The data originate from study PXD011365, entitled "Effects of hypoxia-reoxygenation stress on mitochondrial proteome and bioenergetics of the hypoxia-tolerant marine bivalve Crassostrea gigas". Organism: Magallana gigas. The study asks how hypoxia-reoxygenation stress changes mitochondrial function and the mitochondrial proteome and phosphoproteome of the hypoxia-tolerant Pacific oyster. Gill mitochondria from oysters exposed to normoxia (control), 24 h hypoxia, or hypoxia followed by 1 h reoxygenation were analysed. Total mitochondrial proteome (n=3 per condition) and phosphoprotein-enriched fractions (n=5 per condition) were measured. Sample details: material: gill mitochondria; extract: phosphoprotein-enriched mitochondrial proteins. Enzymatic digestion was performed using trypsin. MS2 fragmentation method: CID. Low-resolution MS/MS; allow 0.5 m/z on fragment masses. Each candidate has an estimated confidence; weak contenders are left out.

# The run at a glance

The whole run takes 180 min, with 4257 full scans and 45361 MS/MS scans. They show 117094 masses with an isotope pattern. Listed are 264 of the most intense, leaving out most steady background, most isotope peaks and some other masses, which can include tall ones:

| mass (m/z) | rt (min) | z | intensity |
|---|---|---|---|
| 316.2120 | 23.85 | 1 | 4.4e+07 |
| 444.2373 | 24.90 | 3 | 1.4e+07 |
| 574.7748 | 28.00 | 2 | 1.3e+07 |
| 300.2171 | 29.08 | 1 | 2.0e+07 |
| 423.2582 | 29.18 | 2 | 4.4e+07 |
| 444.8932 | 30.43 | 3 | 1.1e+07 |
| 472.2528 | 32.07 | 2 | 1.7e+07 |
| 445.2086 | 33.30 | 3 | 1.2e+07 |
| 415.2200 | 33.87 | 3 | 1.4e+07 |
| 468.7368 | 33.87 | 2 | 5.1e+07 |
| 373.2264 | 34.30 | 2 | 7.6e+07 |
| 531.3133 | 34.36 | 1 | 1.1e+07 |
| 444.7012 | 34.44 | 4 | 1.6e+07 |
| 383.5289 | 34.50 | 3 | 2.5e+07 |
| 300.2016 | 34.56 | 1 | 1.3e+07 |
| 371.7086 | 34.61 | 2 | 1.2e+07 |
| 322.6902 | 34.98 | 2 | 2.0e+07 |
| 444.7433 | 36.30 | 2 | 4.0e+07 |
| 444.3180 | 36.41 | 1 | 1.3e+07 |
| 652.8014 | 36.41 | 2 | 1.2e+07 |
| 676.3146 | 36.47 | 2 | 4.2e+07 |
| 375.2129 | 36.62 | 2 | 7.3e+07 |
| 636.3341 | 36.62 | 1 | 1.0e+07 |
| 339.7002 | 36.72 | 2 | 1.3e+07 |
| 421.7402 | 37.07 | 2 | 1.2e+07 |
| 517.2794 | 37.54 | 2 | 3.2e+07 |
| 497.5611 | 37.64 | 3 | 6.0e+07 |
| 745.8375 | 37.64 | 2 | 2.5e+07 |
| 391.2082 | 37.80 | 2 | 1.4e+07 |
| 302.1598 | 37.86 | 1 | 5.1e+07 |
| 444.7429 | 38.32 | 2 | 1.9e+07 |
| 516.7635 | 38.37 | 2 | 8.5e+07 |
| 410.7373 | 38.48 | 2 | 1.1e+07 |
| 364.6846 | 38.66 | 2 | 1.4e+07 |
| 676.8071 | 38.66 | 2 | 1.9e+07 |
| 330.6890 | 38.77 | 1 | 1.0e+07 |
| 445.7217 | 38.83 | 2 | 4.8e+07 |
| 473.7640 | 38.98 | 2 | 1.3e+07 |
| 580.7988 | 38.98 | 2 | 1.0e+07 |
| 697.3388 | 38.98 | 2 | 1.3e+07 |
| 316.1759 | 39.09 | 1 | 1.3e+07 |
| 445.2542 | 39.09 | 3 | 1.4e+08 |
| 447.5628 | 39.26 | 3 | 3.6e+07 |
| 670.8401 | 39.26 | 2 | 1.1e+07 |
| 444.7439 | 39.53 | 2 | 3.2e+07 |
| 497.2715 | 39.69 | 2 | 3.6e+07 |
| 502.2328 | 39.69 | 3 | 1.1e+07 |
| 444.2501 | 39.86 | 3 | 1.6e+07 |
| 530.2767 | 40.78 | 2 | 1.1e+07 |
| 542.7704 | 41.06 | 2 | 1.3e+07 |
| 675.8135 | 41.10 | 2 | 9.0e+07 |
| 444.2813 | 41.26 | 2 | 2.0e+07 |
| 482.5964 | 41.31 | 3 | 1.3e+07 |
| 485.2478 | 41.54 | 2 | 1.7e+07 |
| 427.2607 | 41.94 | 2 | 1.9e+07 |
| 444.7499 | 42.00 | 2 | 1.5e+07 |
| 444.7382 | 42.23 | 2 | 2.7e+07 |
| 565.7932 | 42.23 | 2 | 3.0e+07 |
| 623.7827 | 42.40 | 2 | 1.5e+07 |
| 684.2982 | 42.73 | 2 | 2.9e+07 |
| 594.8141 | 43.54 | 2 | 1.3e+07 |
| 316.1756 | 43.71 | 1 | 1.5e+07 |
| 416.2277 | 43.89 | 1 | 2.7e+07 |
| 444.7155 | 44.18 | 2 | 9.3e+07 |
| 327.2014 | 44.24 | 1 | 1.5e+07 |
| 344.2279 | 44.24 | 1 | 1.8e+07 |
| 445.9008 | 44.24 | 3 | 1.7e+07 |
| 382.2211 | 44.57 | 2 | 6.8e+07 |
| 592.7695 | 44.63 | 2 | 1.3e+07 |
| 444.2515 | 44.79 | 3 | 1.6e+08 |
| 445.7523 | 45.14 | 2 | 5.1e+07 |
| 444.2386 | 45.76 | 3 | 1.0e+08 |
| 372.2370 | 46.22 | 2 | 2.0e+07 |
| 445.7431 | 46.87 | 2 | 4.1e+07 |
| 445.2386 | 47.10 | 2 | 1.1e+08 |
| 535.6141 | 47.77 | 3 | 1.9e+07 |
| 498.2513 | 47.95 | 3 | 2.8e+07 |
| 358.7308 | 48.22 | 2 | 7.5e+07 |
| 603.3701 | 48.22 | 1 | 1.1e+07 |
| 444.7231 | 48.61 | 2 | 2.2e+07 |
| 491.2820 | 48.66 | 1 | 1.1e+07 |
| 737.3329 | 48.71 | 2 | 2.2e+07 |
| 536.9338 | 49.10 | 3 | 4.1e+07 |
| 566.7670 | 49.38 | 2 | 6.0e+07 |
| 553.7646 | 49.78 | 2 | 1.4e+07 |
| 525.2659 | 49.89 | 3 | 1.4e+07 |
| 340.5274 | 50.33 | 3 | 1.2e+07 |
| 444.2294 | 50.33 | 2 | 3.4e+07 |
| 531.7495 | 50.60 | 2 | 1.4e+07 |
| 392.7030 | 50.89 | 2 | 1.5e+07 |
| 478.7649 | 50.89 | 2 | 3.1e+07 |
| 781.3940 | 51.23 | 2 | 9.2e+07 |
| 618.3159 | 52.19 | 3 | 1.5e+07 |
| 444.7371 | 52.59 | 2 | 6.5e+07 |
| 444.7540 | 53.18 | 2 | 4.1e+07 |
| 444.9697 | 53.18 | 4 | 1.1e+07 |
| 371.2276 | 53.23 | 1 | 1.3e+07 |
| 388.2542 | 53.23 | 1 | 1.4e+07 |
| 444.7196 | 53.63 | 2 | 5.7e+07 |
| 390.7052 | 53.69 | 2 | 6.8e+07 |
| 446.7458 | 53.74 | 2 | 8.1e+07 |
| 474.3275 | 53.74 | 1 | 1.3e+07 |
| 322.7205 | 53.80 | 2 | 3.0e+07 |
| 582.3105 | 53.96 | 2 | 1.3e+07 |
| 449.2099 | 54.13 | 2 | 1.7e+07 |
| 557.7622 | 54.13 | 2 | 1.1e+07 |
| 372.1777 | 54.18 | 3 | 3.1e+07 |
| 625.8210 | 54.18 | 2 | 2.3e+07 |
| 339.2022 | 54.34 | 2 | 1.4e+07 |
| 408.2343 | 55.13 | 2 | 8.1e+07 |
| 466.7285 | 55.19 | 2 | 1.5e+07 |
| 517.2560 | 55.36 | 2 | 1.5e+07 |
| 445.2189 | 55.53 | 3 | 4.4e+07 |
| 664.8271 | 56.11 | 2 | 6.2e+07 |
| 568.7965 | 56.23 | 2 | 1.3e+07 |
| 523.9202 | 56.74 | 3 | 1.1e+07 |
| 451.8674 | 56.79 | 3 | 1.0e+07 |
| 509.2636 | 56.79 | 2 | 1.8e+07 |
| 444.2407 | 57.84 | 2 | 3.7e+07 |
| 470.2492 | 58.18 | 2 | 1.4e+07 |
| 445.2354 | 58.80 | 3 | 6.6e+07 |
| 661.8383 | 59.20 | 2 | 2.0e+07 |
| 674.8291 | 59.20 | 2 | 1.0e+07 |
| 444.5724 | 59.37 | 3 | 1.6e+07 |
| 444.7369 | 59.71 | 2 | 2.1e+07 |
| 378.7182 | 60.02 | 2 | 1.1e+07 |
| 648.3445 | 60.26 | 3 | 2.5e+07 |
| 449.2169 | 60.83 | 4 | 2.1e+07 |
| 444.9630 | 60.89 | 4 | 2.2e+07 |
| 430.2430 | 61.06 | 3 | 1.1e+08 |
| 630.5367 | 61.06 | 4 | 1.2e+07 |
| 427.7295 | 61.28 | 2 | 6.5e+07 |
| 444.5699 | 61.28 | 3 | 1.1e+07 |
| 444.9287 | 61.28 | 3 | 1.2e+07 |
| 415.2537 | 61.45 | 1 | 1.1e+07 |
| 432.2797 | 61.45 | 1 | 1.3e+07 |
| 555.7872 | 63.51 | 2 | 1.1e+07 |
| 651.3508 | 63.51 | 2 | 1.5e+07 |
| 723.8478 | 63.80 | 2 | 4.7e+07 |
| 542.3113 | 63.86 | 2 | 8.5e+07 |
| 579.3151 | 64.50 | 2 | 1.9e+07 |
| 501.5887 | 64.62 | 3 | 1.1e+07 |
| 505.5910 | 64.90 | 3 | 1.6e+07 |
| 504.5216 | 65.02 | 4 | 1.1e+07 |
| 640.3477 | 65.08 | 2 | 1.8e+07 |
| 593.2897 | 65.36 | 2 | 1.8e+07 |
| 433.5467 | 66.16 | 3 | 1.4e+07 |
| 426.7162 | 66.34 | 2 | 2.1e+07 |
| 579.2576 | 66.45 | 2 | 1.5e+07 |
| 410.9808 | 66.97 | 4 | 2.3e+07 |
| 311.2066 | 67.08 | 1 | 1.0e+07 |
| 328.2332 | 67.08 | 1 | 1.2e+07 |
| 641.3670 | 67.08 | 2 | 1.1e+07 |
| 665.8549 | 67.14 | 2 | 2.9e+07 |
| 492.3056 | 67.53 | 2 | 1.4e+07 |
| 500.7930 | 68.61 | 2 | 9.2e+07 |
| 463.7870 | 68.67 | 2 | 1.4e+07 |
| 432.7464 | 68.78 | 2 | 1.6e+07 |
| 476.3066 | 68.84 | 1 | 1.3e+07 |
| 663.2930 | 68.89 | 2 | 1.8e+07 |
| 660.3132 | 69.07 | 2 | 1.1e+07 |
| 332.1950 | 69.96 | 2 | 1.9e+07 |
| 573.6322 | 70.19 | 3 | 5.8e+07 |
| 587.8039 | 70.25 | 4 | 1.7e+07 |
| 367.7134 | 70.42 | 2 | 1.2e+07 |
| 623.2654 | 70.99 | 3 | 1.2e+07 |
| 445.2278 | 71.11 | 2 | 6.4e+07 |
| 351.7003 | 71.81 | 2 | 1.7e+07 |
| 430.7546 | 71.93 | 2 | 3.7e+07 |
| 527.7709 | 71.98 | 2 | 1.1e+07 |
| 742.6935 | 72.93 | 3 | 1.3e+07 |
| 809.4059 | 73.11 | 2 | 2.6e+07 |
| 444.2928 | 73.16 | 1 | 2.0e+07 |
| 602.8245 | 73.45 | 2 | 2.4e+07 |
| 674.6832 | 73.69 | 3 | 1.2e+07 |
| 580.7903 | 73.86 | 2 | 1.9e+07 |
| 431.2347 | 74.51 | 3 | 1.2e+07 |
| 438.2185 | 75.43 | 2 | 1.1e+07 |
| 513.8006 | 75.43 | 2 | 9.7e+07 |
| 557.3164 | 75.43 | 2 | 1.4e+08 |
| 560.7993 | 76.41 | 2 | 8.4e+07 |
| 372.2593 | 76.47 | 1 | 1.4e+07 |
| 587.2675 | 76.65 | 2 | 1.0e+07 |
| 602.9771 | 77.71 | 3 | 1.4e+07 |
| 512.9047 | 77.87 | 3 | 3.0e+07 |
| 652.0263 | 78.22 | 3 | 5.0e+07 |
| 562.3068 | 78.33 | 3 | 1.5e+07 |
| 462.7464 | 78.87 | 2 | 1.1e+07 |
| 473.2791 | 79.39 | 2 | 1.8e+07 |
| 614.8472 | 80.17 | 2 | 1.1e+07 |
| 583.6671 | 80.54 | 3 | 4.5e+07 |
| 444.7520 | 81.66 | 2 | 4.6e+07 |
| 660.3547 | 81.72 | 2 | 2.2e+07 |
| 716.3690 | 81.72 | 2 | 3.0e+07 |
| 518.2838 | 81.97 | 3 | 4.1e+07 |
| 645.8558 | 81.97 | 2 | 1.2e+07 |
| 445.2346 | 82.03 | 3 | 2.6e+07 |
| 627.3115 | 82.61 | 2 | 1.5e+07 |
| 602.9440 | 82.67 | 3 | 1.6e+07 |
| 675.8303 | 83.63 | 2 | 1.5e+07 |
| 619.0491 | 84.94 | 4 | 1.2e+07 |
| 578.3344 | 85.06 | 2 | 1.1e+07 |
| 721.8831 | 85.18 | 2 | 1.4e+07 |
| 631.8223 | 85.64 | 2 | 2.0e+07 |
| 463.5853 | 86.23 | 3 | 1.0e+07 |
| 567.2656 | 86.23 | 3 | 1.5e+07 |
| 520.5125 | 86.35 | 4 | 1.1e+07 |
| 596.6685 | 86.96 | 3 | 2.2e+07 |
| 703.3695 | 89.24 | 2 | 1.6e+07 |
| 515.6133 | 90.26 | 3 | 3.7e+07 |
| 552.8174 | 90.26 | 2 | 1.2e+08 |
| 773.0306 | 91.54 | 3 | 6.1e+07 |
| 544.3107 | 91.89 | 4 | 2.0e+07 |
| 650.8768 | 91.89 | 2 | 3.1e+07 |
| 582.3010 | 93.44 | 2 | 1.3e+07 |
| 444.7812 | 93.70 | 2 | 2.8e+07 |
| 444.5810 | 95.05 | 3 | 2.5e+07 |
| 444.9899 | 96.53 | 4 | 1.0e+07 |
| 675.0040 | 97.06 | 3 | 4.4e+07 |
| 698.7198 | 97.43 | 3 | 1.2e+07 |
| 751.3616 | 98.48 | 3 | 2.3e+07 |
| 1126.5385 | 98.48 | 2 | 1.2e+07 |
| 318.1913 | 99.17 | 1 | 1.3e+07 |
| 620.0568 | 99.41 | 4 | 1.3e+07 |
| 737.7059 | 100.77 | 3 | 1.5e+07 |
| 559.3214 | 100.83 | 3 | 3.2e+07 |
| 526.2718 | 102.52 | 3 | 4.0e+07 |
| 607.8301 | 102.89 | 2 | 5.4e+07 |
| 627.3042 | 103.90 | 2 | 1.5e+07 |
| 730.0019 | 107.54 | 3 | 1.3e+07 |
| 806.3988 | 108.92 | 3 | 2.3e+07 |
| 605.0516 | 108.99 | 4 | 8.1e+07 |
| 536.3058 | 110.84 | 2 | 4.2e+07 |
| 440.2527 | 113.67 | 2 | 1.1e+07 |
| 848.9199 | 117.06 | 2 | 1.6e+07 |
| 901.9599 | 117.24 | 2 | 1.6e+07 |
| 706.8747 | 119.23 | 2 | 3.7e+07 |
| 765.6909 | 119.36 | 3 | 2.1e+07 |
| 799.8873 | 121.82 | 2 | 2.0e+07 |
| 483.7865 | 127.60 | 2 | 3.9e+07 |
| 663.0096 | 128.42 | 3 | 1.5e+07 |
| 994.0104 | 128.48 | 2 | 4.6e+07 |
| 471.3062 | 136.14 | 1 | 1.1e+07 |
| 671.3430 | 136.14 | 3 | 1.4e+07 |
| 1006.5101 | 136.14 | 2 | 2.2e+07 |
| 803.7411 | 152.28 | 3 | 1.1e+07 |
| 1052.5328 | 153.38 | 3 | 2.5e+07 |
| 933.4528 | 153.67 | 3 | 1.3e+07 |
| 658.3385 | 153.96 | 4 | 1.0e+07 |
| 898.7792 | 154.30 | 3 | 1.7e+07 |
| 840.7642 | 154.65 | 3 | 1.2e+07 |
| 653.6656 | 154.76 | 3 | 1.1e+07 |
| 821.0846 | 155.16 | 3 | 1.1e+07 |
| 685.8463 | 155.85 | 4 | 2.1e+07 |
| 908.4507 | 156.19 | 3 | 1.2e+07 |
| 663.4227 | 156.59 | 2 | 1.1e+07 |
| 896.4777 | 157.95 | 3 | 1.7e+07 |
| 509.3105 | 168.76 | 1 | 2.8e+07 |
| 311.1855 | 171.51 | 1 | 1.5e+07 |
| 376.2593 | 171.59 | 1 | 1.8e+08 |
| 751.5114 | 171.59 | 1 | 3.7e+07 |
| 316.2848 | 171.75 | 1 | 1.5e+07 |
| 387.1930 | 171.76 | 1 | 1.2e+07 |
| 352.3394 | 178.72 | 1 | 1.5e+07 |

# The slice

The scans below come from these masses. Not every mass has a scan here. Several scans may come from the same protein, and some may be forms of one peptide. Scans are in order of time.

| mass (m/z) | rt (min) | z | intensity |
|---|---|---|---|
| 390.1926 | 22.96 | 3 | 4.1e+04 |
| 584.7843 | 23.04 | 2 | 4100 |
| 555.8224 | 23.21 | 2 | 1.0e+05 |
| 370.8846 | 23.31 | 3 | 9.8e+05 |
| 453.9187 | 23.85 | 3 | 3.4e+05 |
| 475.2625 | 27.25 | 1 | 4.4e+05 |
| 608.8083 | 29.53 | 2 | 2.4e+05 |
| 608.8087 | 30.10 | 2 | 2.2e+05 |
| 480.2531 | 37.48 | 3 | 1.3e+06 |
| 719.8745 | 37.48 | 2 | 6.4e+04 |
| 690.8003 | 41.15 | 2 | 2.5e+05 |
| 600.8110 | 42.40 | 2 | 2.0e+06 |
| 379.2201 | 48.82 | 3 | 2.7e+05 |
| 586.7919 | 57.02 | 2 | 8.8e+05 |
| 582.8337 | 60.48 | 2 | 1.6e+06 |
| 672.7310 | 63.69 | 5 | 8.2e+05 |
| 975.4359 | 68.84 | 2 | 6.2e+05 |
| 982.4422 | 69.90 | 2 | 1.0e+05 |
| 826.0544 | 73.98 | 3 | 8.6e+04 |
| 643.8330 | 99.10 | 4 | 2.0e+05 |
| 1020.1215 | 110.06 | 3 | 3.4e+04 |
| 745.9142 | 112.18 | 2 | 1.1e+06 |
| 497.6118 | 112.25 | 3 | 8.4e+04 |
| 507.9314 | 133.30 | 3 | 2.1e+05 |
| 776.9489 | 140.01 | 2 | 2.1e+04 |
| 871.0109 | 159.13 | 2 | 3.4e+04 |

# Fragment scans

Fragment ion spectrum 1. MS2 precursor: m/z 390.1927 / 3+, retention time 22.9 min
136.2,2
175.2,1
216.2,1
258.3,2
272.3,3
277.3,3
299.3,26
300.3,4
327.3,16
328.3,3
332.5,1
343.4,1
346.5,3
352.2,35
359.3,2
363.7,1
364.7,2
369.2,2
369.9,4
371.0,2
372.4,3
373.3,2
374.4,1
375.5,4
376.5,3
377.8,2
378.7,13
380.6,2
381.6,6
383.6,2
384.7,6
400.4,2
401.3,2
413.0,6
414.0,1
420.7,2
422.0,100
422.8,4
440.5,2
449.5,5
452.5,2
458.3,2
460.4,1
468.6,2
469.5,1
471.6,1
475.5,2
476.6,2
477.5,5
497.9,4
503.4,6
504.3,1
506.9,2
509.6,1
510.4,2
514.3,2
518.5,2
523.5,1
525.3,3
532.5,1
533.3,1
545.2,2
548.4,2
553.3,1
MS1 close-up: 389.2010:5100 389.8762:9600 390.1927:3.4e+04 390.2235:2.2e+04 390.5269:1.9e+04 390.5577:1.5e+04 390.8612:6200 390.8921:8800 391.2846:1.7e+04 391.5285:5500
Best hit: YYPTEDKPR, 0.99
Source protein: Large ribosomal subunit protein eL6 (A0A8W8KGA0, Magallana gigas)
Identified fragments: 272.3 [y2], 299.3 [a2], 327.3 [b2], 400.4 [y3], 422.0 [y7++], 525.3 [b4]

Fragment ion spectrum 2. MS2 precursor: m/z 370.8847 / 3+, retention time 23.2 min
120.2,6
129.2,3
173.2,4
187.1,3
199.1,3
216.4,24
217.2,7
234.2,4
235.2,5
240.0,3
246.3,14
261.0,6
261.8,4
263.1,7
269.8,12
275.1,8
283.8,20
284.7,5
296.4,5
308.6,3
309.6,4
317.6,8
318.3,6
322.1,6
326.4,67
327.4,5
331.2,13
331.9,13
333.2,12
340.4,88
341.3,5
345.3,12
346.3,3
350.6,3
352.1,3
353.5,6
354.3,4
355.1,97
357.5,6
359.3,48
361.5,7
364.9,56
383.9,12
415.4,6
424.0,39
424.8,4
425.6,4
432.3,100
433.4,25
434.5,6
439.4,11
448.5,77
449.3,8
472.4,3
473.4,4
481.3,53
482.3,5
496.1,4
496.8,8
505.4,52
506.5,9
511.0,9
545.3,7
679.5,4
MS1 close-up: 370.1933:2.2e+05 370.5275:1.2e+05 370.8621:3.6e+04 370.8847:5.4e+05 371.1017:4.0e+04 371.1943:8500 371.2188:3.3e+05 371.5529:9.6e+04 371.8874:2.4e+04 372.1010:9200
Best hit: TNRPPLSVAR, 0.99
Source protein: Ribosomal protein L18 (rpl18, Q70MP0, Magallana gigas)
Identified fragments: 216.4 [b2], 246.3 [y2], 283.8 [b5++], 340.4 [b6++], 345.3 [y3], 364.9 [precursor-H2O+++], 383.9 [b7++], 432.3 [y4], 439.4 [y8-H2O++], 448.5 [y8++], 505.4 [y9++], 545.3 [y5], 679.5 [b6]

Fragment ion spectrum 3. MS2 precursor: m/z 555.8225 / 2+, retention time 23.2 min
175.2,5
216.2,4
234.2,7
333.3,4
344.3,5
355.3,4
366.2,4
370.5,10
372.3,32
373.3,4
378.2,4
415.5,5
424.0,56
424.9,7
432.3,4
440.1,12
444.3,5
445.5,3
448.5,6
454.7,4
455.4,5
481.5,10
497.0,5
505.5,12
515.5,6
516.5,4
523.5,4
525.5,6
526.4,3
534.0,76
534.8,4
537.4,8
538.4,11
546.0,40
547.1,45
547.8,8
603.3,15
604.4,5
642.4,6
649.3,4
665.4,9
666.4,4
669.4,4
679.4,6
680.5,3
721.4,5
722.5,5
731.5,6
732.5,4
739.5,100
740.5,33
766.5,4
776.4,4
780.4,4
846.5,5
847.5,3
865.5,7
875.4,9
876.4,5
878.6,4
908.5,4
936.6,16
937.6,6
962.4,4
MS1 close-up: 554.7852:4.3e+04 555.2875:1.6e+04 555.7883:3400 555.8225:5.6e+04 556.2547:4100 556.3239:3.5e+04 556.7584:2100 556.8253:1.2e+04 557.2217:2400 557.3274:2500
Same neutral mass as scan 2, at another charge and at about the same time. Recurring here: scan 2's b2, b6, y4 and y9++.
Best hit: TNRPPLSVAR, 0.99
Source protein: Ribosomal protein L18 (rpl18, Q70MP0, Magallana gigas)
Identified fragments: 175.2 [y1], 216.2 [b2], 344.3 [a3], 355.3 [b3-NH3], 370.5 [y7++], 372.3 [b3], 373.3 [b3 M+1], 432.3 [y4], 505.5 [y9++], 538.4 [a5], 547.1 [precursor-H2O++], 642.4 [y6], 679.4 [b6], 721.4 [y7-H2O], 722.5 [y7-NH3], 739.5 [y7], 740.5 [y7 M+1], 766.5 [b7], 865.5 [b8], 878.6 [y8-NH3], 936.6 [b9], 937.6 [b9 M+1]

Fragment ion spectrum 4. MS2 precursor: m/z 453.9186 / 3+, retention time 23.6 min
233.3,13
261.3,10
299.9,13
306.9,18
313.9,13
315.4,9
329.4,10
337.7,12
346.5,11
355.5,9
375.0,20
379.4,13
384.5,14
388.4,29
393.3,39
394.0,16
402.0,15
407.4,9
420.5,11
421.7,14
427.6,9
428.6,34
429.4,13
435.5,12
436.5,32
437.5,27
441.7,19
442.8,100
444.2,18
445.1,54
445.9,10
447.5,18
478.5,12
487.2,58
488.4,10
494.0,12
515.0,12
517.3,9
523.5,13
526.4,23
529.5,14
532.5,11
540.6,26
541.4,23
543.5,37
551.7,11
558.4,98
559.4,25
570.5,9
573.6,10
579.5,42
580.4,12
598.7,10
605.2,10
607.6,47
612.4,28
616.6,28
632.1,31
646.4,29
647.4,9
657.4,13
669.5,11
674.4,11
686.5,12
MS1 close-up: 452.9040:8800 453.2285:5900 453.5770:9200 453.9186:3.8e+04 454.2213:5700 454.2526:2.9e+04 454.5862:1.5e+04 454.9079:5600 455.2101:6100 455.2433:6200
Best hit: KREEMQAVLQK, 0.99
Source protein: Large ribosomal subunit protein eL36 (A0A8W8I5V2, Magallana gigas)
Identified fragments: 337.7 [b5++], 388.4 [y3], 402.0 [b6++], 487.2 [y4 or b8++], 543.5 [b9++ or b4], 558.4 [y5], 559.4 [y5 M+1], 607.6 [b10++], 616.6 [y10++], 674.4 [b5], 686.5 [y6]

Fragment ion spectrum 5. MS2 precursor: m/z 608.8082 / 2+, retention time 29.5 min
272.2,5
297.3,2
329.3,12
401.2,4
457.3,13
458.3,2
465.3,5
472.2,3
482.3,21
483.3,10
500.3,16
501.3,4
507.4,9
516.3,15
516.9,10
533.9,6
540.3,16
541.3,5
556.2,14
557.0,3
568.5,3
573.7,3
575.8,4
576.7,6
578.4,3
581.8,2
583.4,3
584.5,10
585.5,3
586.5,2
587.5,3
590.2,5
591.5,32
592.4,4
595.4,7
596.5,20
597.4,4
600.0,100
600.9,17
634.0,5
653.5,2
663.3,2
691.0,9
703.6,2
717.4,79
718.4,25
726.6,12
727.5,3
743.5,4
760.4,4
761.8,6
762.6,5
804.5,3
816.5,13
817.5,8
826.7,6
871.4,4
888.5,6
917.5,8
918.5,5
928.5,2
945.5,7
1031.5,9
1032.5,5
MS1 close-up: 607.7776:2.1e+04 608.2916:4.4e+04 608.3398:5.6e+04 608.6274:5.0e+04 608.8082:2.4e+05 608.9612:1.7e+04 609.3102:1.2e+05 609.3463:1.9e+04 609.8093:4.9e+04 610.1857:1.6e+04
Best hit: GQNTVLM(ox)QGPR, 0.99
Source protein: Ribosomal protein L18 (rpl18, Q70MP0, Magallana gigas)
Identified fragments: 329.3 [y3], 401.2 [b4], 457.3 [y4], 458.3 [y4 M+1], 472.2 [a5], 482.3 [b5-H2O], 500.3 [b5], 501.3 [b5 M+1], 507.4 [y9-H2O++], 516.3 [y9++], 595.4 [b6-H2O], 600.0 [precursor-H2O++], 717.4 [y6], 718.4 [y6 M+1], 743.5 [b7-NH3], 760.4 [b7], 816.5 [y7], 817.5 [y7 M+1], 871.4 [b8-NH3], 888.5 [b8], 928.5 [b9-NH3], 945.5 [b9], 1031.5 [y9], 1032.5 [y9 M+1]

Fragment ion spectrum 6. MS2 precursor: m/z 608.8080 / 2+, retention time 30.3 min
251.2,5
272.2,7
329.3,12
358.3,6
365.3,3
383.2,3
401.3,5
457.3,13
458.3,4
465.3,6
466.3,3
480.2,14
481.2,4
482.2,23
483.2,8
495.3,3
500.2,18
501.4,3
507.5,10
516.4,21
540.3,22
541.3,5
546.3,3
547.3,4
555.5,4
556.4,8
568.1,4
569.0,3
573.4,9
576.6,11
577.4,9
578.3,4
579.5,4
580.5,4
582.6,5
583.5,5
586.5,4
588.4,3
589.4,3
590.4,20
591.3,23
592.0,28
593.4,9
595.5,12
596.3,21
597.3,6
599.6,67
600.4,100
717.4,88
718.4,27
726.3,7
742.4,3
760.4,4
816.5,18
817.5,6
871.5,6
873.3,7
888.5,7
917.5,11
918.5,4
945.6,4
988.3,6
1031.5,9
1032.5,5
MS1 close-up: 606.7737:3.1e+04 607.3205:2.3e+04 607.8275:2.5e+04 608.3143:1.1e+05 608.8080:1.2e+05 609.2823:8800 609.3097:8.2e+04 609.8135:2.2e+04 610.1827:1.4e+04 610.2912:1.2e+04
Same precursor as scan 5. The peaks in common include that scan's b8, b9, y3, y4, y6, y7, y9 and y9++.
Best hit: GQNTVLM(ox)QGPR, 0.99
Source protein: Ribosomal protein L18 (rpl18, Q70MP0, Magallana gigas)
Identified fragments: 329.3 [y3], 383.2 [b4-H2O], 401.3 [b4], 457.3 [y4], 458.3 [y4 M+1], 482.2 [b5-H2O], 500.2 [b5], 501.4 [b5 M+1], 507.5 [y9-H2O++], 516.4 [y9++], 596.3 [b6-NH3], 597.3 [b6-NH3 M+1], 599.6 [precursor-H2O++], 717.4 [y6], 718.4 [y6 M+1], 742.4 [b7-H2O], 760.4 [b7], 816.5 [y7], 817.5 [y7 M+1], 871.5 [b8-NH3], 888.5 [b8], 917.5 [y8], 918.5 [y8 M+1], 945.6 [b9], 1031.5 [y9], 1032.5 [y9 M+1]

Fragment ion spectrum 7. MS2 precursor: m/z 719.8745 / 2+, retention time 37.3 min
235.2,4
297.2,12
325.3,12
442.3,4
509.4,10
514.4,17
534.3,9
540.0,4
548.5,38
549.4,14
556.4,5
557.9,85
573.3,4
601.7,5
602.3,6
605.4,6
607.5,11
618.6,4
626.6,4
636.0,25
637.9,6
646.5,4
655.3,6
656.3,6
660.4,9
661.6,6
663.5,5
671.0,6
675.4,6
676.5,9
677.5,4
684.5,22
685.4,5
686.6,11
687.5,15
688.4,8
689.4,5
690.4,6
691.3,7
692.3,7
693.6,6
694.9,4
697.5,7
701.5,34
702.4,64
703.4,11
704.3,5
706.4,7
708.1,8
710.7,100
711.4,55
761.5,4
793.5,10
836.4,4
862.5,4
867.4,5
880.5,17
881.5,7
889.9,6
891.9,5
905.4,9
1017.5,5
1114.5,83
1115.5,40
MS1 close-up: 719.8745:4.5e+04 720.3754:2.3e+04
Best hit: APGVPHSSTAPYVR, 0.99
Source protein: Ribosomal protein L18 (rpl18, Q70MP0, Magallana gigas)
Identified fragments: 297.2 [a4], 325.3 [b4], 509.4 [y9++], 534.3 [y4], 557.9 [y10++], 605.4 [y5], 607.5 [y11++], 636.0 [y12++], 646.5 [b7], 684.5 [y13++], 706.4 [y6], 710.7 [precursor-H2O++], 793.5 [y7], 862.5 [y8-H2O], 880.5 [y8], 881.5 [y8 M+1], 905.4 [b10], 1017.5 [y9], 1114.5 [y10], 1115.5 [y10 M+1]

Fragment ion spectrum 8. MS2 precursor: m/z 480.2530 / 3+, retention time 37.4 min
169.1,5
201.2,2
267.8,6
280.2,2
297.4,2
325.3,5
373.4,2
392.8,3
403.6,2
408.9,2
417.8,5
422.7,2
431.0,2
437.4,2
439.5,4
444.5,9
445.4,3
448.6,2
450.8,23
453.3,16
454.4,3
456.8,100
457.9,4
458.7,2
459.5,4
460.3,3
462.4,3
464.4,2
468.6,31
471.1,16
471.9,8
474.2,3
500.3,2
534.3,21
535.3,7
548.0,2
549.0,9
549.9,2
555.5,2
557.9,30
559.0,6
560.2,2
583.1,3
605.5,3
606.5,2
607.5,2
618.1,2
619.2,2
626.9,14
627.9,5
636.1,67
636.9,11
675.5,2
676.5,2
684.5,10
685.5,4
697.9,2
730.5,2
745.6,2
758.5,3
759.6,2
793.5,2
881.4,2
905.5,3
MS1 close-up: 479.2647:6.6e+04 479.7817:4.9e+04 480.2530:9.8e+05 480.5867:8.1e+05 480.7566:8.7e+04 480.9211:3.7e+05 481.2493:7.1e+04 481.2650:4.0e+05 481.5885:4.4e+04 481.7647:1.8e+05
The same neutral mass as scan 7, at another charge and at about the same time. The peaks in common include scan 7's b4, b10, y4, y5, y7, y10++, y12++ and y13++.
Best hit: APGVPHSSTAPYVR, 0.99
Source protein: Ribosomal protein L18 (rpl18, Q70MP0, Magallana gigas)
Identified fragments: 169.1 [b2], 267.8 [y4++], 280.2 [b6++], 325.3 [b4], 417.8 [b9++], 444.5 [b10-H2O++], 450.8 [y13-H2O+++], 453.3 [b10++], 456.8 [y13+++], 534.3 [y4], 535.3 [y4 M+1], 549.0 [y10-H2O++], 557.9 [y10++], 605.5 [y5], 626.9 [y12-H2O++], 636.1 [y12++], 684.5 [y13++], 793.5 [y7], 905.5 [b10]

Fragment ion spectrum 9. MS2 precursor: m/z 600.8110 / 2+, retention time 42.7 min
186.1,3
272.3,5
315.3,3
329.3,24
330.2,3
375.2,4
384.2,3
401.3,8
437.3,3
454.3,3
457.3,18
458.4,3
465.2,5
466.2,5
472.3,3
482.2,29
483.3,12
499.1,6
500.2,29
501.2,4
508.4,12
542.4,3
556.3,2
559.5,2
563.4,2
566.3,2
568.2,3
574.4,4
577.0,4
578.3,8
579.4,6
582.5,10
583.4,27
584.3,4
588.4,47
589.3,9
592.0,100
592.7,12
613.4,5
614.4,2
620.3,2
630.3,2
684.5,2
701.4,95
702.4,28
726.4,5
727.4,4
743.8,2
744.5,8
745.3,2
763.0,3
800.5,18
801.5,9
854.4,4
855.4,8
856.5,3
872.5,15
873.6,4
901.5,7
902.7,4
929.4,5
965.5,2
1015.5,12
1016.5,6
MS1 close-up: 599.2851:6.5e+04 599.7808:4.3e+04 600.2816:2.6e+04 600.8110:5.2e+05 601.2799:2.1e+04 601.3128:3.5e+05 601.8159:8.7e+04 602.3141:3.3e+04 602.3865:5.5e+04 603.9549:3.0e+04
Against scan 6, the neutral mass is about 15.99 Da lighter. Recurring here: that scan's b4, b5, y3 and y4. Shifted by that mass: that scan's b7 to 744.5, b8 to 872.5, b9 to 929.4, y6 to 701.4, y7 to 800.5.
Best hit: GQNTVLMQGPR, 0.99
Source protein: Ribosomal protein L18 (rpl18, Q70MP0, Magallana gigas)
Identified fragments: 186.1 [b2], 329.3 [y3], 384.2 [b4-NH3], 401.3 [b4], 457.3 [y4], 458.4 [y4 M+1], 472.3 [a5], 482.2 [b5-H2O], 500.2 [b5], 501.2 [b5 M+1], 508.4 [y9++], 588.4 [y5], 589.3 [y5 M+1], 592.0 [precursor-H2O++], 613.4 [b6], 614.4 [b6 M+1], 701.4 [y6], 702.4 [y6 M+1], 726.4 [b7-H2O], 744.5 [b7], 745.3 [b7 M+1], 800.5 [y7], 801.5 [y7 M+1], 854.4 [b8-H2O], 855.4 [b8-NH3], 856.5 [b8-NH3 M+1], 872.5 [b8], 873.6 [b8 M+1], 929.4 [b9], 1015.5 [y9], 1016.5 [y9 M+1]

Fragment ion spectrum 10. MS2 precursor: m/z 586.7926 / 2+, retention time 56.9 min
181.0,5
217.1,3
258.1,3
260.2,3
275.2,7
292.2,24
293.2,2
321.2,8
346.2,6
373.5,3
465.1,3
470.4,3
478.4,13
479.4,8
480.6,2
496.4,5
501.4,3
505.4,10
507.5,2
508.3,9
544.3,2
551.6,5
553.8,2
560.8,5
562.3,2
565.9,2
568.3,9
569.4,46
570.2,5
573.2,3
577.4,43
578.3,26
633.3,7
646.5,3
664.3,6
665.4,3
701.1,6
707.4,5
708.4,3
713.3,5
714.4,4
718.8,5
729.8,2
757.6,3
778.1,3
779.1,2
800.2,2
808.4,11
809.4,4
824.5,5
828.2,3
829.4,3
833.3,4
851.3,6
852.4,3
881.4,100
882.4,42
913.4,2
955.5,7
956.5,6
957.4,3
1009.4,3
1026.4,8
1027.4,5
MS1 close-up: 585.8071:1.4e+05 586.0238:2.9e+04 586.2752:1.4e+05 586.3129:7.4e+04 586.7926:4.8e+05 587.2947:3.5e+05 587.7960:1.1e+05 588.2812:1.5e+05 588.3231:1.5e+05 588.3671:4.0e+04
Best hit: YQGC(cam)YQLIK, 0.99
Source protein: Chitin-binding type-2 domain-containing protein (A0A8W8JJG4, Magallana gigas)
Identified fragments: 260.2 [y2], 275.2 [b2-NH3], 292.2 [b2], 321.2 [a3], 501.4 [y4], 505.4 [y8++], 577.4 [precursor-H2O++], 664.3 [y5], 665.4 [y5 M+1], 800.2 [b6], 824.5 [y6], 881.4 [y7], 882.4 [y7 M+1], 913.4 [b7], 1026.4 [b8], 1027.4 [b8 M+1]

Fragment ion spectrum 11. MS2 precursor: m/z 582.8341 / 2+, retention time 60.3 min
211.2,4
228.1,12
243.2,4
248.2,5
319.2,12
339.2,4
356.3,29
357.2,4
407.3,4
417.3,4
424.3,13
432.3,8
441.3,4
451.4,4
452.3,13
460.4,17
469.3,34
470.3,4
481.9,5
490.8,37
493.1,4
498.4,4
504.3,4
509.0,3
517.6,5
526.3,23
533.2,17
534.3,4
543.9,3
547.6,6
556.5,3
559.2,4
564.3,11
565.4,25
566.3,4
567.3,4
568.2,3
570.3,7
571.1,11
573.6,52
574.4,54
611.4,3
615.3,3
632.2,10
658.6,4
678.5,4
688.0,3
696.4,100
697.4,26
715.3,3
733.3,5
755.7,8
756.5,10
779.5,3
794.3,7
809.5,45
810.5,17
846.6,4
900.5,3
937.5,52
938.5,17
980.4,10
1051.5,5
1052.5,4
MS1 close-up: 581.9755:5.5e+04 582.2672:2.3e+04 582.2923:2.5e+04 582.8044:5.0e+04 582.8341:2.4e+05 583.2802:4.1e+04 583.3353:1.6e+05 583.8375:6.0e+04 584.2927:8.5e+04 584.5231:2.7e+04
Best hit: INQIYTIATK, 0.99
Source protein: Large ribosomal subunit protein eL6 (A0A8W8KGA0, Magallana gigas)
Identified fragments: 211.2 [b2-NH3], 228.1 [b2], 248.2 [y2], 319.2 [y3], 339.2 [b3-NH3], 356.3 [b3], 357.2 [b3 M+1], 432.3 [y4], 441.3 [a4], 452.3 [b4-NH3], 460.4 [y8-H2O++], 469.3 [b4], 470.3 [b4 M+1], 526.3 [y9++], 533.2 [y5], 534.3 [y5 M+1], 573.6 [precursor-H2O++], 615.3 [b5-NH3], 632.2 [b5], 696.4 [y6], 697.4 [y6 M+1], 733.3 [b6], 809.5 [y7], 810.5 [y7 M+1], 846.6 [b7], 900.5 [b8-NH3], 937.5 [y8], 938.5 [y8 M+1], 1051.5 [y9], 1052.5 [y9 M+1]

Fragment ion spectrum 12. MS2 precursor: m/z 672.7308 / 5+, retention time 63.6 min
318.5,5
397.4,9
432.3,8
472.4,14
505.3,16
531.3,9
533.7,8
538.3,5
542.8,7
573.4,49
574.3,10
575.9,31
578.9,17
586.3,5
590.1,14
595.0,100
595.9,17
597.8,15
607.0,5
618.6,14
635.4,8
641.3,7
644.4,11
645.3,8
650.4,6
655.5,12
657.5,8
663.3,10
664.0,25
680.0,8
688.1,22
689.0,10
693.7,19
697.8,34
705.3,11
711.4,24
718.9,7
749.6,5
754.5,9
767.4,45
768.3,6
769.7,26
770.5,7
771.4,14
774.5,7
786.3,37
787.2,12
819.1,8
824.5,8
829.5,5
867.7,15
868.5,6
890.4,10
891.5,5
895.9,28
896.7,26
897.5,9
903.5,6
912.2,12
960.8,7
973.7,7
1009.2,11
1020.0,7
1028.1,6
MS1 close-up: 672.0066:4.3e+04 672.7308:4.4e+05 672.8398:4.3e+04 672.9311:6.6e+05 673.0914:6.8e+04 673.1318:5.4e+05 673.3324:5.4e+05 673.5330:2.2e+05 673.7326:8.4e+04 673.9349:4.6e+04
Best hit: TKEDVPGYNGPANPEGPVYSVPVKDNPPHER, 0.99
Source protein: Ig-like domain-containing protein (A0A8W8LLZ0, Magallana gigas)
Identified fragments: 531.3 [b10++], 538.3 [y4], 573.4 [b5], 574.3 [b5 M+1], 578.9 [y15+++], 595.0 [y10++], 597.8 [y16+++], 635.4 [y5], 644.4 [y11++], 688.1 [y12++], 749.6 [y6], 767.4 [y21+++], 786.3 [y22+++], 819.1 [y14++], 867.7 [y15++], 890.4 [b8], 891.5 [b8 M+1], 895.9 [y16++], 912.2 [b18++], 1009.2 [y18++]

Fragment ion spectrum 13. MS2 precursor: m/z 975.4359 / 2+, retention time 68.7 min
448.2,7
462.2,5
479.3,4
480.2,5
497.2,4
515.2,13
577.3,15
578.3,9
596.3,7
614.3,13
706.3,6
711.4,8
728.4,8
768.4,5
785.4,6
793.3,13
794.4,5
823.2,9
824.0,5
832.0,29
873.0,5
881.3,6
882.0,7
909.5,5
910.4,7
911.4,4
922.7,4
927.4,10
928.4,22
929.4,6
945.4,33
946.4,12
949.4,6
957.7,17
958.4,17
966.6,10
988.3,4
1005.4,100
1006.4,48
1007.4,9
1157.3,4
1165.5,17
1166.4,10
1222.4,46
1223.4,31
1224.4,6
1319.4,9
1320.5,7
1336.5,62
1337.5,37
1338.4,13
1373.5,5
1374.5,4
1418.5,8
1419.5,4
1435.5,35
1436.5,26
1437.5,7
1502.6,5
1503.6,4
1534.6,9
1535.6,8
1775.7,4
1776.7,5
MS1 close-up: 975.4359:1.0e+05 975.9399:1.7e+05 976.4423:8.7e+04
Best hit: STVQVVNGC(cam)PDSEESWR, 0.99
Source protein: Chitin-binding type-2 domain-containing protein (A0A8W8JJG4, Magallana gigas)
Identified fragments: 448.2 [y3], 497.2 [b5-H2O], 515.2 [b5], 577.3 [y4], 596.3 [b6-H2O], 614.3 [b6], 706.3 [y5], 711.4 [b7-NH3], 728.4 [b7], 768.4 [b8-NH3], 785.4 [b8], 793.3 [y6], 794.4 [y6 M+1], 832.0 [y14++], 881.3 [y15++], 927.4 [b9-H2O], 928.4 [b9-NH3], 929.4 [b9-NH3 M+1], 945.4 [b9], 946.4 [b9 M+1], 966.6 [precursor-H2O++], 988.3 [y8-NH3], 1005.4 [y8], 1006.4 [y8 M+1], 1157.3 [b11], 1165.5 [y9], 1166.4 [y9 M+1], 1222.4 [y10], 1223.4 [y10 M+1], 1319.4 [y11-NH3], 1320.5 [y11-NH3 M+1], 1336.5 [y11], 1337.5 [y11 M+1], 1373.5 [b13], 1374.5 [b13 M+1], 1418.5 [y12-NH3], 1419.5 [y12-NH3 M+1], 1435.5 [y12], 1436.5 [y12 M+1], 1502.6 [b14], 1503.6 [b14 M+1], 1534.6 [y13], 1535.6 [y13 M+1], 1775.7 [b16], 1776.7 [b16 M+1]

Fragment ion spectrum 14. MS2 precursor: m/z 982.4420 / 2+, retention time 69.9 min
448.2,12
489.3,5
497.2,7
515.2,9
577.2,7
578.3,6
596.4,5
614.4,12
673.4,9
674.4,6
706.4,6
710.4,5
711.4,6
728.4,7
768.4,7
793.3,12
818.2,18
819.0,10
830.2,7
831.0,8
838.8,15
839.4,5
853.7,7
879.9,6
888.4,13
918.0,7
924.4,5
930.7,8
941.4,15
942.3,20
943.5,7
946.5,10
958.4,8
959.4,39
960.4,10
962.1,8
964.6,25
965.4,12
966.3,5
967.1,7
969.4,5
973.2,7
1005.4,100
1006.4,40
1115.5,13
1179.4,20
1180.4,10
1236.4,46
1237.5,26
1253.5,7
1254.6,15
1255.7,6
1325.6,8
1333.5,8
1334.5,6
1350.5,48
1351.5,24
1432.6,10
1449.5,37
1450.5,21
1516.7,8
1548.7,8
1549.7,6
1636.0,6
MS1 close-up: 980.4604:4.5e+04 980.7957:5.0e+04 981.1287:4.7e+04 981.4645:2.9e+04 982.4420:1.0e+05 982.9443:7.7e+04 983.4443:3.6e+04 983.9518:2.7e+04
Compared with scan 13, this peptide measures about 14.01 Da heavier. The peaks in common include that scan's b5, b6, b7, y3, y4, y5, y6 and y8. Shifted by that mass: scan 13's b9 to 959.4, b14 to 1516.7, y9 to 1179.4, y10 to 1236.4, y11 to 1350.5.
Best hit: STVQVVNGC(pam)PDSEESWR, 0.90
Source protein: Chitin-binding type-2 domain-containing protein (A0A8W8JJG4, Magallana gigas)
Identified fragments: 448.2 [y3], 497.2 [b5-H2O], 515.2 [b5], 577.2 [y4], 596.4 [b6-H2O], 614.4 [b6], 706.4 [y5], 710.4 [b7-H2O], 711.4 [b7-NH3], 728.4 [b7], 768.4 [b8-NH3], 793.3 [y6], 838.8 [y14++], 888.4 [y15++], 941.4 [b9-H2O], 942.3 [b9-NH3], 943.5 [b9-NH3 M+1], 959.4 [b9], 960.4 [b9 M+1], 1005.4 [y8], 1006.4 [y8 M+1], 1179.4 [y9], 1180.4 [y9 M+1], 1236.4 [y10], 1237.5 [y10 M+1], 1333.5 [y11-NH3], 1334.5 [y11-NH3 M+1], 1350.5 [y11], 1351.5 [y11 M+1], 1432.6 [y12-NH3], 1449.5 [y12], 1450.5 [y12 M+1], 1516.7 [b14], 1548.7 [y13], 1549.7 [y13 M+1]

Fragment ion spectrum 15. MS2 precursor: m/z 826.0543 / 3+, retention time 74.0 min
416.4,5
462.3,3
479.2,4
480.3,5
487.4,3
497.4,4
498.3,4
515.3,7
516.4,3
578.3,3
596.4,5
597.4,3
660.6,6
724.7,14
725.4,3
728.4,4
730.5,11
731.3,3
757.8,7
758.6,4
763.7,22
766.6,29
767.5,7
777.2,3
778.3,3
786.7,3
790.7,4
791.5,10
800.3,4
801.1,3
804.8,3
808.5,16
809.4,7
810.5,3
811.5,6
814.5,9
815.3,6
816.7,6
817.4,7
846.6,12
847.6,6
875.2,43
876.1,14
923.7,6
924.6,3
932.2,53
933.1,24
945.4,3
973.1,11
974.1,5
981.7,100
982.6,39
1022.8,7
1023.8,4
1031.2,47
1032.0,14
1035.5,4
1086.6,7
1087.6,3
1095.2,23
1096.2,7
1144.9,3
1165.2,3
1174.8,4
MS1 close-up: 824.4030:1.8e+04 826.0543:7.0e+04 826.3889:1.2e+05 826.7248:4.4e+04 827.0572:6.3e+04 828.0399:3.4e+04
Relative to scan 13, this peptide measures about 526.28 Da heavier. The peaks in common include scan 13's b5, b7 and b9. Moved by the same mass, divided by the ion's charge: scan 13's y14++ to 1095.2 (y19++ here).
Best hit: STVQVVNGC(cam)PDSEESWREAAVR, 0.99
Source protein: Chitin-binding type-2 domain-containing protein (A0A8W8JJG4, Magallana gigas)
Identified fragments: 515.3 [b5], 516.4 [b5 M+1], 728.4 [b7], 730.5 [y19+++], 763.7 [y20+++], 766.6 [y13++], 846.6 [y14++], 875.2 [y15++], 932.2 [y16++], 945.4 [b9], 981.7 [y17++], 1031.2 [y18++ or b18++], 1095.2 [y19++]

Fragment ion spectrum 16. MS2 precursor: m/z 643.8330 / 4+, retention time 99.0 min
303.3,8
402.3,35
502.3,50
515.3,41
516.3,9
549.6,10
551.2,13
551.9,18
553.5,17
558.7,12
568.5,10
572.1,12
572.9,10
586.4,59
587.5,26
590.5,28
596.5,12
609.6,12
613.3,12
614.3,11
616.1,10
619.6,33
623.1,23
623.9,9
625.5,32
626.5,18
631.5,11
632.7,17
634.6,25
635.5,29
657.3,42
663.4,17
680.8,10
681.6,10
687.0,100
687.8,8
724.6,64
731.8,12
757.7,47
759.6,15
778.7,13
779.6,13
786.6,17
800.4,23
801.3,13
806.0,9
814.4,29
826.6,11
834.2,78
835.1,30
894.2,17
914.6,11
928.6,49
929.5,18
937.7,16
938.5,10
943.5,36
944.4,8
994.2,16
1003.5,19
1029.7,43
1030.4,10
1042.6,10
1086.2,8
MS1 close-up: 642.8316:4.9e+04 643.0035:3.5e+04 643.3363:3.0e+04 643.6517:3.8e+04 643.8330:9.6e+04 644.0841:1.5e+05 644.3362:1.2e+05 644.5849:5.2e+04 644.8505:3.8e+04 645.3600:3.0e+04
Best hit: IGLC(cam)HGHQVVPWGDTESLALVQR, 0.99
Source protein: Vacuolar protein sorting-associated protein 29 (CGI_10016752, K1PGH0, Magallana gigas)
Identified fragments: 303.3 [y2], 402.3 [y3], 515.3 [y4], 516.3 [y4 M+1], 568.5 [y5-H2O], 586.4 [y5], 587.5 [y5 M+1], 625.5 [b17+++], 687.0 [b19+++], 724.6 [b20+++], 757.7 [b21+++], 786.6 [y7], 894.2 [b16++], 928.6 [b17-H2O++], 937.7 [b17++], 994.2 [b18++], 1029.7 [b19++], 1086.2 [b20++]

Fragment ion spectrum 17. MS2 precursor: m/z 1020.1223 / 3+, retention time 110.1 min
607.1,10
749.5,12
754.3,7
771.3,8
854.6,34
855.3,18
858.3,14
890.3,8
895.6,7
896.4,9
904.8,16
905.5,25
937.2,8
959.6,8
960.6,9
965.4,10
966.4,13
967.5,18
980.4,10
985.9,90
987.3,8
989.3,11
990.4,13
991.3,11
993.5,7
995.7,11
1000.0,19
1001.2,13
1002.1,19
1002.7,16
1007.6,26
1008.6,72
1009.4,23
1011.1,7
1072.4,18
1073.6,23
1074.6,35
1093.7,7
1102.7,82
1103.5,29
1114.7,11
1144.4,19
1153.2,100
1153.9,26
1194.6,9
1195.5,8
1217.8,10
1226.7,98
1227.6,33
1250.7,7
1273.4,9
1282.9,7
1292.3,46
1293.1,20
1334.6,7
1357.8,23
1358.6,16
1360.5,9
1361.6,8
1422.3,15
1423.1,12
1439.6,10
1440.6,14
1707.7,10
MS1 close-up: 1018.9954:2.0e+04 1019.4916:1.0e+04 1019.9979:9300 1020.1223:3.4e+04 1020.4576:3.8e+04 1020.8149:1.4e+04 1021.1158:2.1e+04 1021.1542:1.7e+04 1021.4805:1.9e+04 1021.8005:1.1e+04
Best hit: TNEMMFTGLPQTPIHSEASQSGC(cam)MFTR, 0.99
Source protein: Ig-like domain-containing protein (A0A8W8LLZ0, Magallana gigas)
Identified fragments: 607.1 [b5], 749.5 [y13++], 771.3 [y6], 854.6 [y15++], 858.3 [y7], 904.8 [y16++], 993.5 [b18++], 1007.6 [b9-H2O], 1008.6 [y18-H2O++ or b9-NH3], 1073.6 [y9], 1093.7 [y20-H2O++], 1102.7 [y20++], 1144.4 [y10], 1153.2 [y21++], 1217.8 [y22-H2O++], 1226.7 [y22++], 1250.7 [b11], 1273.4 [y11], 1282.9 [y23-H2O++], 1292.3 [y23++], 1334.6 [b12-NH3], 1357.8 [y24++], 1360.5 [y12], 1361.6 [y12 M+1], 1422.3 [y25++], 1707.7 [y15]

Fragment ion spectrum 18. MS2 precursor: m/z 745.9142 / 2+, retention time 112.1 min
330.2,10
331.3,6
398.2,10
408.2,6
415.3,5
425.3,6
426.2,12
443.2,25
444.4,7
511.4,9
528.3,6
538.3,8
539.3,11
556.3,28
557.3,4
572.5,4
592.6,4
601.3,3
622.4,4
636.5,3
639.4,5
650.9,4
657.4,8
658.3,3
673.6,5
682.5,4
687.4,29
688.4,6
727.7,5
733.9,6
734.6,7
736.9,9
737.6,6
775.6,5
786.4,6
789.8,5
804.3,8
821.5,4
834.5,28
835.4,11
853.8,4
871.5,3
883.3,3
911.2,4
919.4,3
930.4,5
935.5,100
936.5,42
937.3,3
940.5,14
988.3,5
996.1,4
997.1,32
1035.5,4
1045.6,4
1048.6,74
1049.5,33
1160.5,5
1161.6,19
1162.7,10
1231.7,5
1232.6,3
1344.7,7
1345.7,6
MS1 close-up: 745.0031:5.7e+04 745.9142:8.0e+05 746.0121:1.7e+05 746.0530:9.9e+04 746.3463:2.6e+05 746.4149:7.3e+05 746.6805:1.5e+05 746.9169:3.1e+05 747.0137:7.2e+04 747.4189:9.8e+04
Best hit: SGGQIITFDQLALK, 0.99
Source protein: Ribosomal protein L18 (rpl18, Q70MP0, Magallana gigas)
Identified fragments: 330.2 [b4], 415.3 [a5], 425.3 [b5-H2O], 426.2 [b5-NH3], 443.2 [b5], 528.3 [a6], 538.3 [b6-H2O], 539.3 [b6-NH3], 556.3 [b6], 557.3 [b6 M+1], 572.5 [y5], 639.4 [b7-H2O], 657.4 [b7], 658.3 [b7 M+1], 687.4 [y6], 688.4 [y6 M+1], 736.9 [precursor-H2O++], 786.4 [b8-H2O], 834.5 [y7], 835.4 [y7 M+1], 919.4 [b9], 935.5 [y8], 936.5 [y8 M+1], 1048.6 [y9], 1049.5 [y9 M+1], 1160.5 [b11], 1161.6 [y10], 1162.7 [y10 M+1], 1231.7 [b12], 1232.6 [b12 M+1], 1344.7 [b13], 1345.7 [b13 M+1]

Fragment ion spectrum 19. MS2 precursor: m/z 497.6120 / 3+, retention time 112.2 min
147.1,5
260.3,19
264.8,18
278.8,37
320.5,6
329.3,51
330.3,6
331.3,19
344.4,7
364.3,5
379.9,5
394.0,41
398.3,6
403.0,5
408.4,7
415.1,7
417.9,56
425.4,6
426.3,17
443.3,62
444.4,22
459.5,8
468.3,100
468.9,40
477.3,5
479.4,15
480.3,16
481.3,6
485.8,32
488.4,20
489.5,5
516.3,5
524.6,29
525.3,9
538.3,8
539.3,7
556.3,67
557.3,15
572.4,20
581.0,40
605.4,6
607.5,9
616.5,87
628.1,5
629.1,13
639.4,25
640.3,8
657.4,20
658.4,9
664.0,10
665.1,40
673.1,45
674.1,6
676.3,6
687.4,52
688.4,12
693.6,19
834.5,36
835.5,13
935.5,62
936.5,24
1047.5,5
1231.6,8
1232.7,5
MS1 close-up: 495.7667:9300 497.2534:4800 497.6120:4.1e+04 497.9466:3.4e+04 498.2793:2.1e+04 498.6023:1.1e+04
Same neutral mass as scan 18, at another charge and at about the same time. Recurring here: that scan's b5, b6, b7, b12, y5, y6, y7 and y8.
Best hit: SGGQIITFDQLALK, 0.99
Source protein: Ribosomal protein L18 (rpl18, Q70MP0, Magallana gigas)
Identified fragments: 147.1 [y1], 260.3 [y2], 278.8 [b6++], 329.3 [b7++], 331.3 [y3], 344.4 [y6++], 394.0 [b8-H2O++], 403.0 [b8++], 417.9 [y7++], 425.4 [b5-H2O], 426.3 [y4-H2O], 443.3 [b5], 444.4 [y4], 468.3 [y8++], 525.3 [y9++], 538.3 [b6-H2O], 556.3 [b6], 557.3 [b6 M+1], 572.4 [y5], 581.0 [b11++], 607.5 [b12-H2O++], 616.5 [b12++], 639.4 [b7-H2O], 657.4 [b7], 658.4 [b7 M+1], 664.0 [b13-H2O++], 665.1 [y12-H2O++], 673.1 [b13++], 687.4 [y6], 688.4 [y6 M+1], 693.6 [y13-H2O++], 834.5 [y7], 835.5 [y7 M+1], 935.5 [y8], 936.5 [y8 M+1], 1047.5 [b10], 1231.6 [b12], 1232.7 [b12 M+1]

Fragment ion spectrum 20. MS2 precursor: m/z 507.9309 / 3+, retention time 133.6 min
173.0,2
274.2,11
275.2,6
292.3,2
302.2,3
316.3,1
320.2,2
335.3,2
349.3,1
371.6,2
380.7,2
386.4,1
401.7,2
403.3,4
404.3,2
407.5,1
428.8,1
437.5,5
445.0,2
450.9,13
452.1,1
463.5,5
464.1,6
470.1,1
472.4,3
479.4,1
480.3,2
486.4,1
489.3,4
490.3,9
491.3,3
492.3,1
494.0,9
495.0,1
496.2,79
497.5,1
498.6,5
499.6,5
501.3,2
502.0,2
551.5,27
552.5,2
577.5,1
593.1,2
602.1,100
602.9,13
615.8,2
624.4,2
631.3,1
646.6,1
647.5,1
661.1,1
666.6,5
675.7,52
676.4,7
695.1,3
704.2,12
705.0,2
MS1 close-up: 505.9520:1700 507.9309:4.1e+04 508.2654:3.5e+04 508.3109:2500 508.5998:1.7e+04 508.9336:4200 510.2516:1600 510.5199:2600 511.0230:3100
Best hit: not identified

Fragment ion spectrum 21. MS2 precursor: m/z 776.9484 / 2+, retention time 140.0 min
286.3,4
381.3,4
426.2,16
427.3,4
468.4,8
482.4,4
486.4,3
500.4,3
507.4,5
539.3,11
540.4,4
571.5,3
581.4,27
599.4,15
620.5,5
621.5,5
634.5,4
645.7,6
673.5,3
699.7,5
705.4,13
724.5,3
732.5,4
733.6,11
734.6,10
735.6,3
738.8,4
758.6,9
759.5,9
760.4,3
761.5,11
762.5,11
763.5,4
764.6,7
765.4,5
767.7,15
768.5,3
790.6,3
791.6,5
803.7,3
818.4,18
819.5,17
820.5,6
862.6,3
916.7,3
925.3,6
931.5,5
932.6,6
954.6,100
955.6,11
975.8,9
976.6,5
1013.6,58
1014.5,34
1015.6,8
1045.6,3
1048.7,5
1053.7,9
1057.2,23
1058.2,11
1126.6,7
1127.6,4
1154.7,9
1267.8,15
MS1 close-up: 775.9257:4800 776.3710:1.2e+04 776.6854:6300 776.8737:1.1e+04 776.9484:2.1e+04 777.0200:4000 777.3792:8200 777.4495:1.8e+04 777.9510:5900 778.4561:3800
Best hit: WVLTVPAIWTAPAK, 0.90
Source protein: Heat shock 70 kDa protein 12A (CGI_10016264, K1RJV4, Magallana gigas)
Identified fragments: 286.3 [b2], 381.3 [b3-H2O], 482.4 [b4-H2O], 500.4 [b4], 571.5 [a5], 581.4 [b5-H2O], 599.4 [b5], 634.5 [y12++], 673.5 [y6], 862.6 [b8-H2O], 954.6 [y9], 955.6 [y9 M+1], 1048.7 [b9-H2O], 1053.7 [y10], 1154.7 [y11], 1267.8 [y12]

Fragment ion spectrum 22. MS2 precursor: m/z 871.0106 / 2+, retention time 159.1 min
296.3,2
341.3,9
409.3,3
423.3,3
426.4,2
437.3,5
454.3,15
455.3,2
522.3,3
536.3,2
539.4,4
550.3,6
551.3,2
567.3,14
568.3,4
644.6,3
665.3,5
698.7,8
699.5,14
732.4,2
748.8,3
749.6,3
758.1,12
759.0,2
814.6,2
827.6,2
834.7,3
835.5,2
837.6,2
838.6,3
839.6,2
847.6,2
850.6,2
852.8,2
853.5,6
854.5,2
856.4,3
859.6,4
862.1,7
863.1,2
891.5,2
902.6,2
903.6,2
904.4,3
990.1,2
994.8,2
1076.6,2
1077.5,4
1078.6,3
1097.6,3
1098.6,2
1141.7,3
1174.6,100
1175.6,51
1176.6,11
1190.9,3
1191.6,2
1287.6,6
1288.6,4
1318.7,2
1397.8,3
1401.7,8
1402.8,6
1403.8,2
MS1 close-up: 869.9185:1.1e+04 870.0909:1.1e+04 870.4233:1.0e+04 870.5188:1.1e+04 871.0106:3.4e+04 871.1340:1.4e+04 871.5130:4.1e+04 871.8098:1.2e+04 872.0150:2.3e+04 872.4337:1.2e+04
Best hit: ILINLPGELIELFEK, 0.99
Source protein: Heat shock 70 kDa protein 12B (A0A8W8L8H8, Magallana gigas)
Identified fragments: 423.3 [y3], 454.3 [b4], 455.3 [b4 M+1], 536.3 [y4], 550.3 [b5-NH3], 551.3 [b5-NH3 M+1], 567.3 [b5], 568.3 [b5 M+1], 665.3 [y5], 758.1 [y13++], 850.6 [b8], 862.1 [precursor-H2O++], 891.5 [y7], 1076.6 [b10], 1077.5 [y9], 1078.6 [y9 M+1], 1174.6 [y10], 1175.6 [y10 M+1], 1287.6 [y11], 1288.6 [y11 M+1], 1318.7 [b12], 1401.7 [y12], 1402.8 [y12 M+1]

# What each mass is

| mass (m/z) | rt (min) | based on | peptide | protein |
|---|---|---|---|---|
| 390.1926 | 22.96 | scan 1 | YYPTEDKPR | Large ribosomal subunit protein eL6 (A0A8W8KGA0) |
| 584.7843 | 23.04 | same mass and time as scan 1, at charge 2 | YYPTEDKPR | Large ribosomal subunit protein eL6 (A0A8W8KGA0) |
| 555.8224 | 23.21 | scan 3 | TNRPPLSVAR | rpl18 |
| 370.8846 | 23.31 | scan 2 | TNRPPLSVAR | rpl18 |
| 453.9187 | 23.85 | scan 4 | KREEMQAVLQK | Large ribosomal subunit protein eL36 (A0A8W8I5V2) |
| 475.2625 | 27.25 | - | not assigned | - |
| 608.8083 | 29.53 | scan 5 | GQNTVLM(ox)QGPR | rpl18 |
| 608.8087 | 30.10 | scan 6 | GQNTVLM(ox)QGPR | rpl18 |
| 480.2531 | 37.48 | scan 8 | APGVPHSSTAPYVR | rpl18 |
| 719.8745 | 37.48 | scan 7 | APGVPHSSTAPYVR | rpl18 |
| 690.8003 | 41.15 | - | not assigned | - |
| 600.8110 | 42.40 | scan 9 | GQNTVLMQGPR | rpl18 |
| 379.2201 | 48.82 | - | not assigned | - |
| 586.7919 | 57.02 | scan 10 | YQGC(cam)YQLIK | Chitin-binding type-2 domain-containing protein (A0A8W8JJG4) |
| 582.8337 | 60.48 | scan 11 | INQIYTIATK | Large ribosomal subunit protein eL6 (A0A8W8KGA0) |
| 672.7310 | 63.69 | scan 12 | TKEDVPGYNGPANPEGPVYSVPVKDNPPHER | Ig-like domain-containing protein (A0A8W8LLZ0) |
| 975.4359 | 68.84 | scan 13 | STVQVVNGC(cam)PDSEESWR | Chitin-binding type-2 domain-containing protein (A0A8W8JJG4) |
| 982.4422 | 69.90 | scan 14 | STVQVVNGC(pam)PDSEESWR | Chitin-binding type-2 domain-containing protein (A0A8W8JJG4) |
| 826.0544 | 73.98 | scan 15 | STVQVVNGC(cam)PDSEESWREAAVR | Chitin-binding type-2 domain-containing protein (A0A8W8JJG4) |
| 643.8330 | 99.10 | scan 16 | IGLC(cam)HGHQVVPWGDTESLALVQR | Vacuolar protein sorting-associated protein 29 (K1PGH0) |
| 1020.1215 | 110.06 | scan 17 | TNEMMFTGLPQTPIHSEASQSGC(cam)MFTR | Ig-like domain-containing protein (A0A8W8LLZ0) |
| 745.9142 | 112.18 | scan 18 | SGGQIITFDQLALK | rpl18 |
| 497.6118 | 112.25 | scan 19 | SGGQIITFDQLALK | rpl18 |
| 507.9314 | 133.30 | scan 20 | not assigned | - |
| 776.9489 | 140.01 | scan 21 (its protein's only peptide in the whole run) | WVLTVPAIWTAPAK | Heat shock 70 kDa protein 12A (K1RJV4) (rests on one peptide) |
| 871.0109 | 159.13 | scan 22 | ILINLPGELIELFEK | Heat shock 70 kDa protein 12B (A0A8W8L8H8) |

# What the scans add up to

- Scans 1 and 11: 2 peptides of Large ribosomal subunit protein eL6 (A0A8W8KGA0, Magallana gigas). These scans cover residues 53-61 and 126-135 of its 230 residues.
- Scans 2, 3, 5, 6, 7, 8, 9, 18 and 19: 4 peptides of Ribosomal protein L18 (rpl18, Q70MP0, Magallana gigas). These scans cover residues 58-67, 118-131, 135-145 and 157-170 of its 190 residues.
- Scans 10, 13, 14 and 15: 3 peptides of Chitin-binding type-2 domain-containing protein (A0A8W8JJG4, Magallana gigas). These scans cover residues 21-42 and 124-132 of its 238 residues.
- Scans 12 and 17: 2 peptides of Ig-like domain-containing protein (A0A8W8LLZ0, Magallana gigas). These scans cover residues 204-230 and 331-361 of its 462 residues.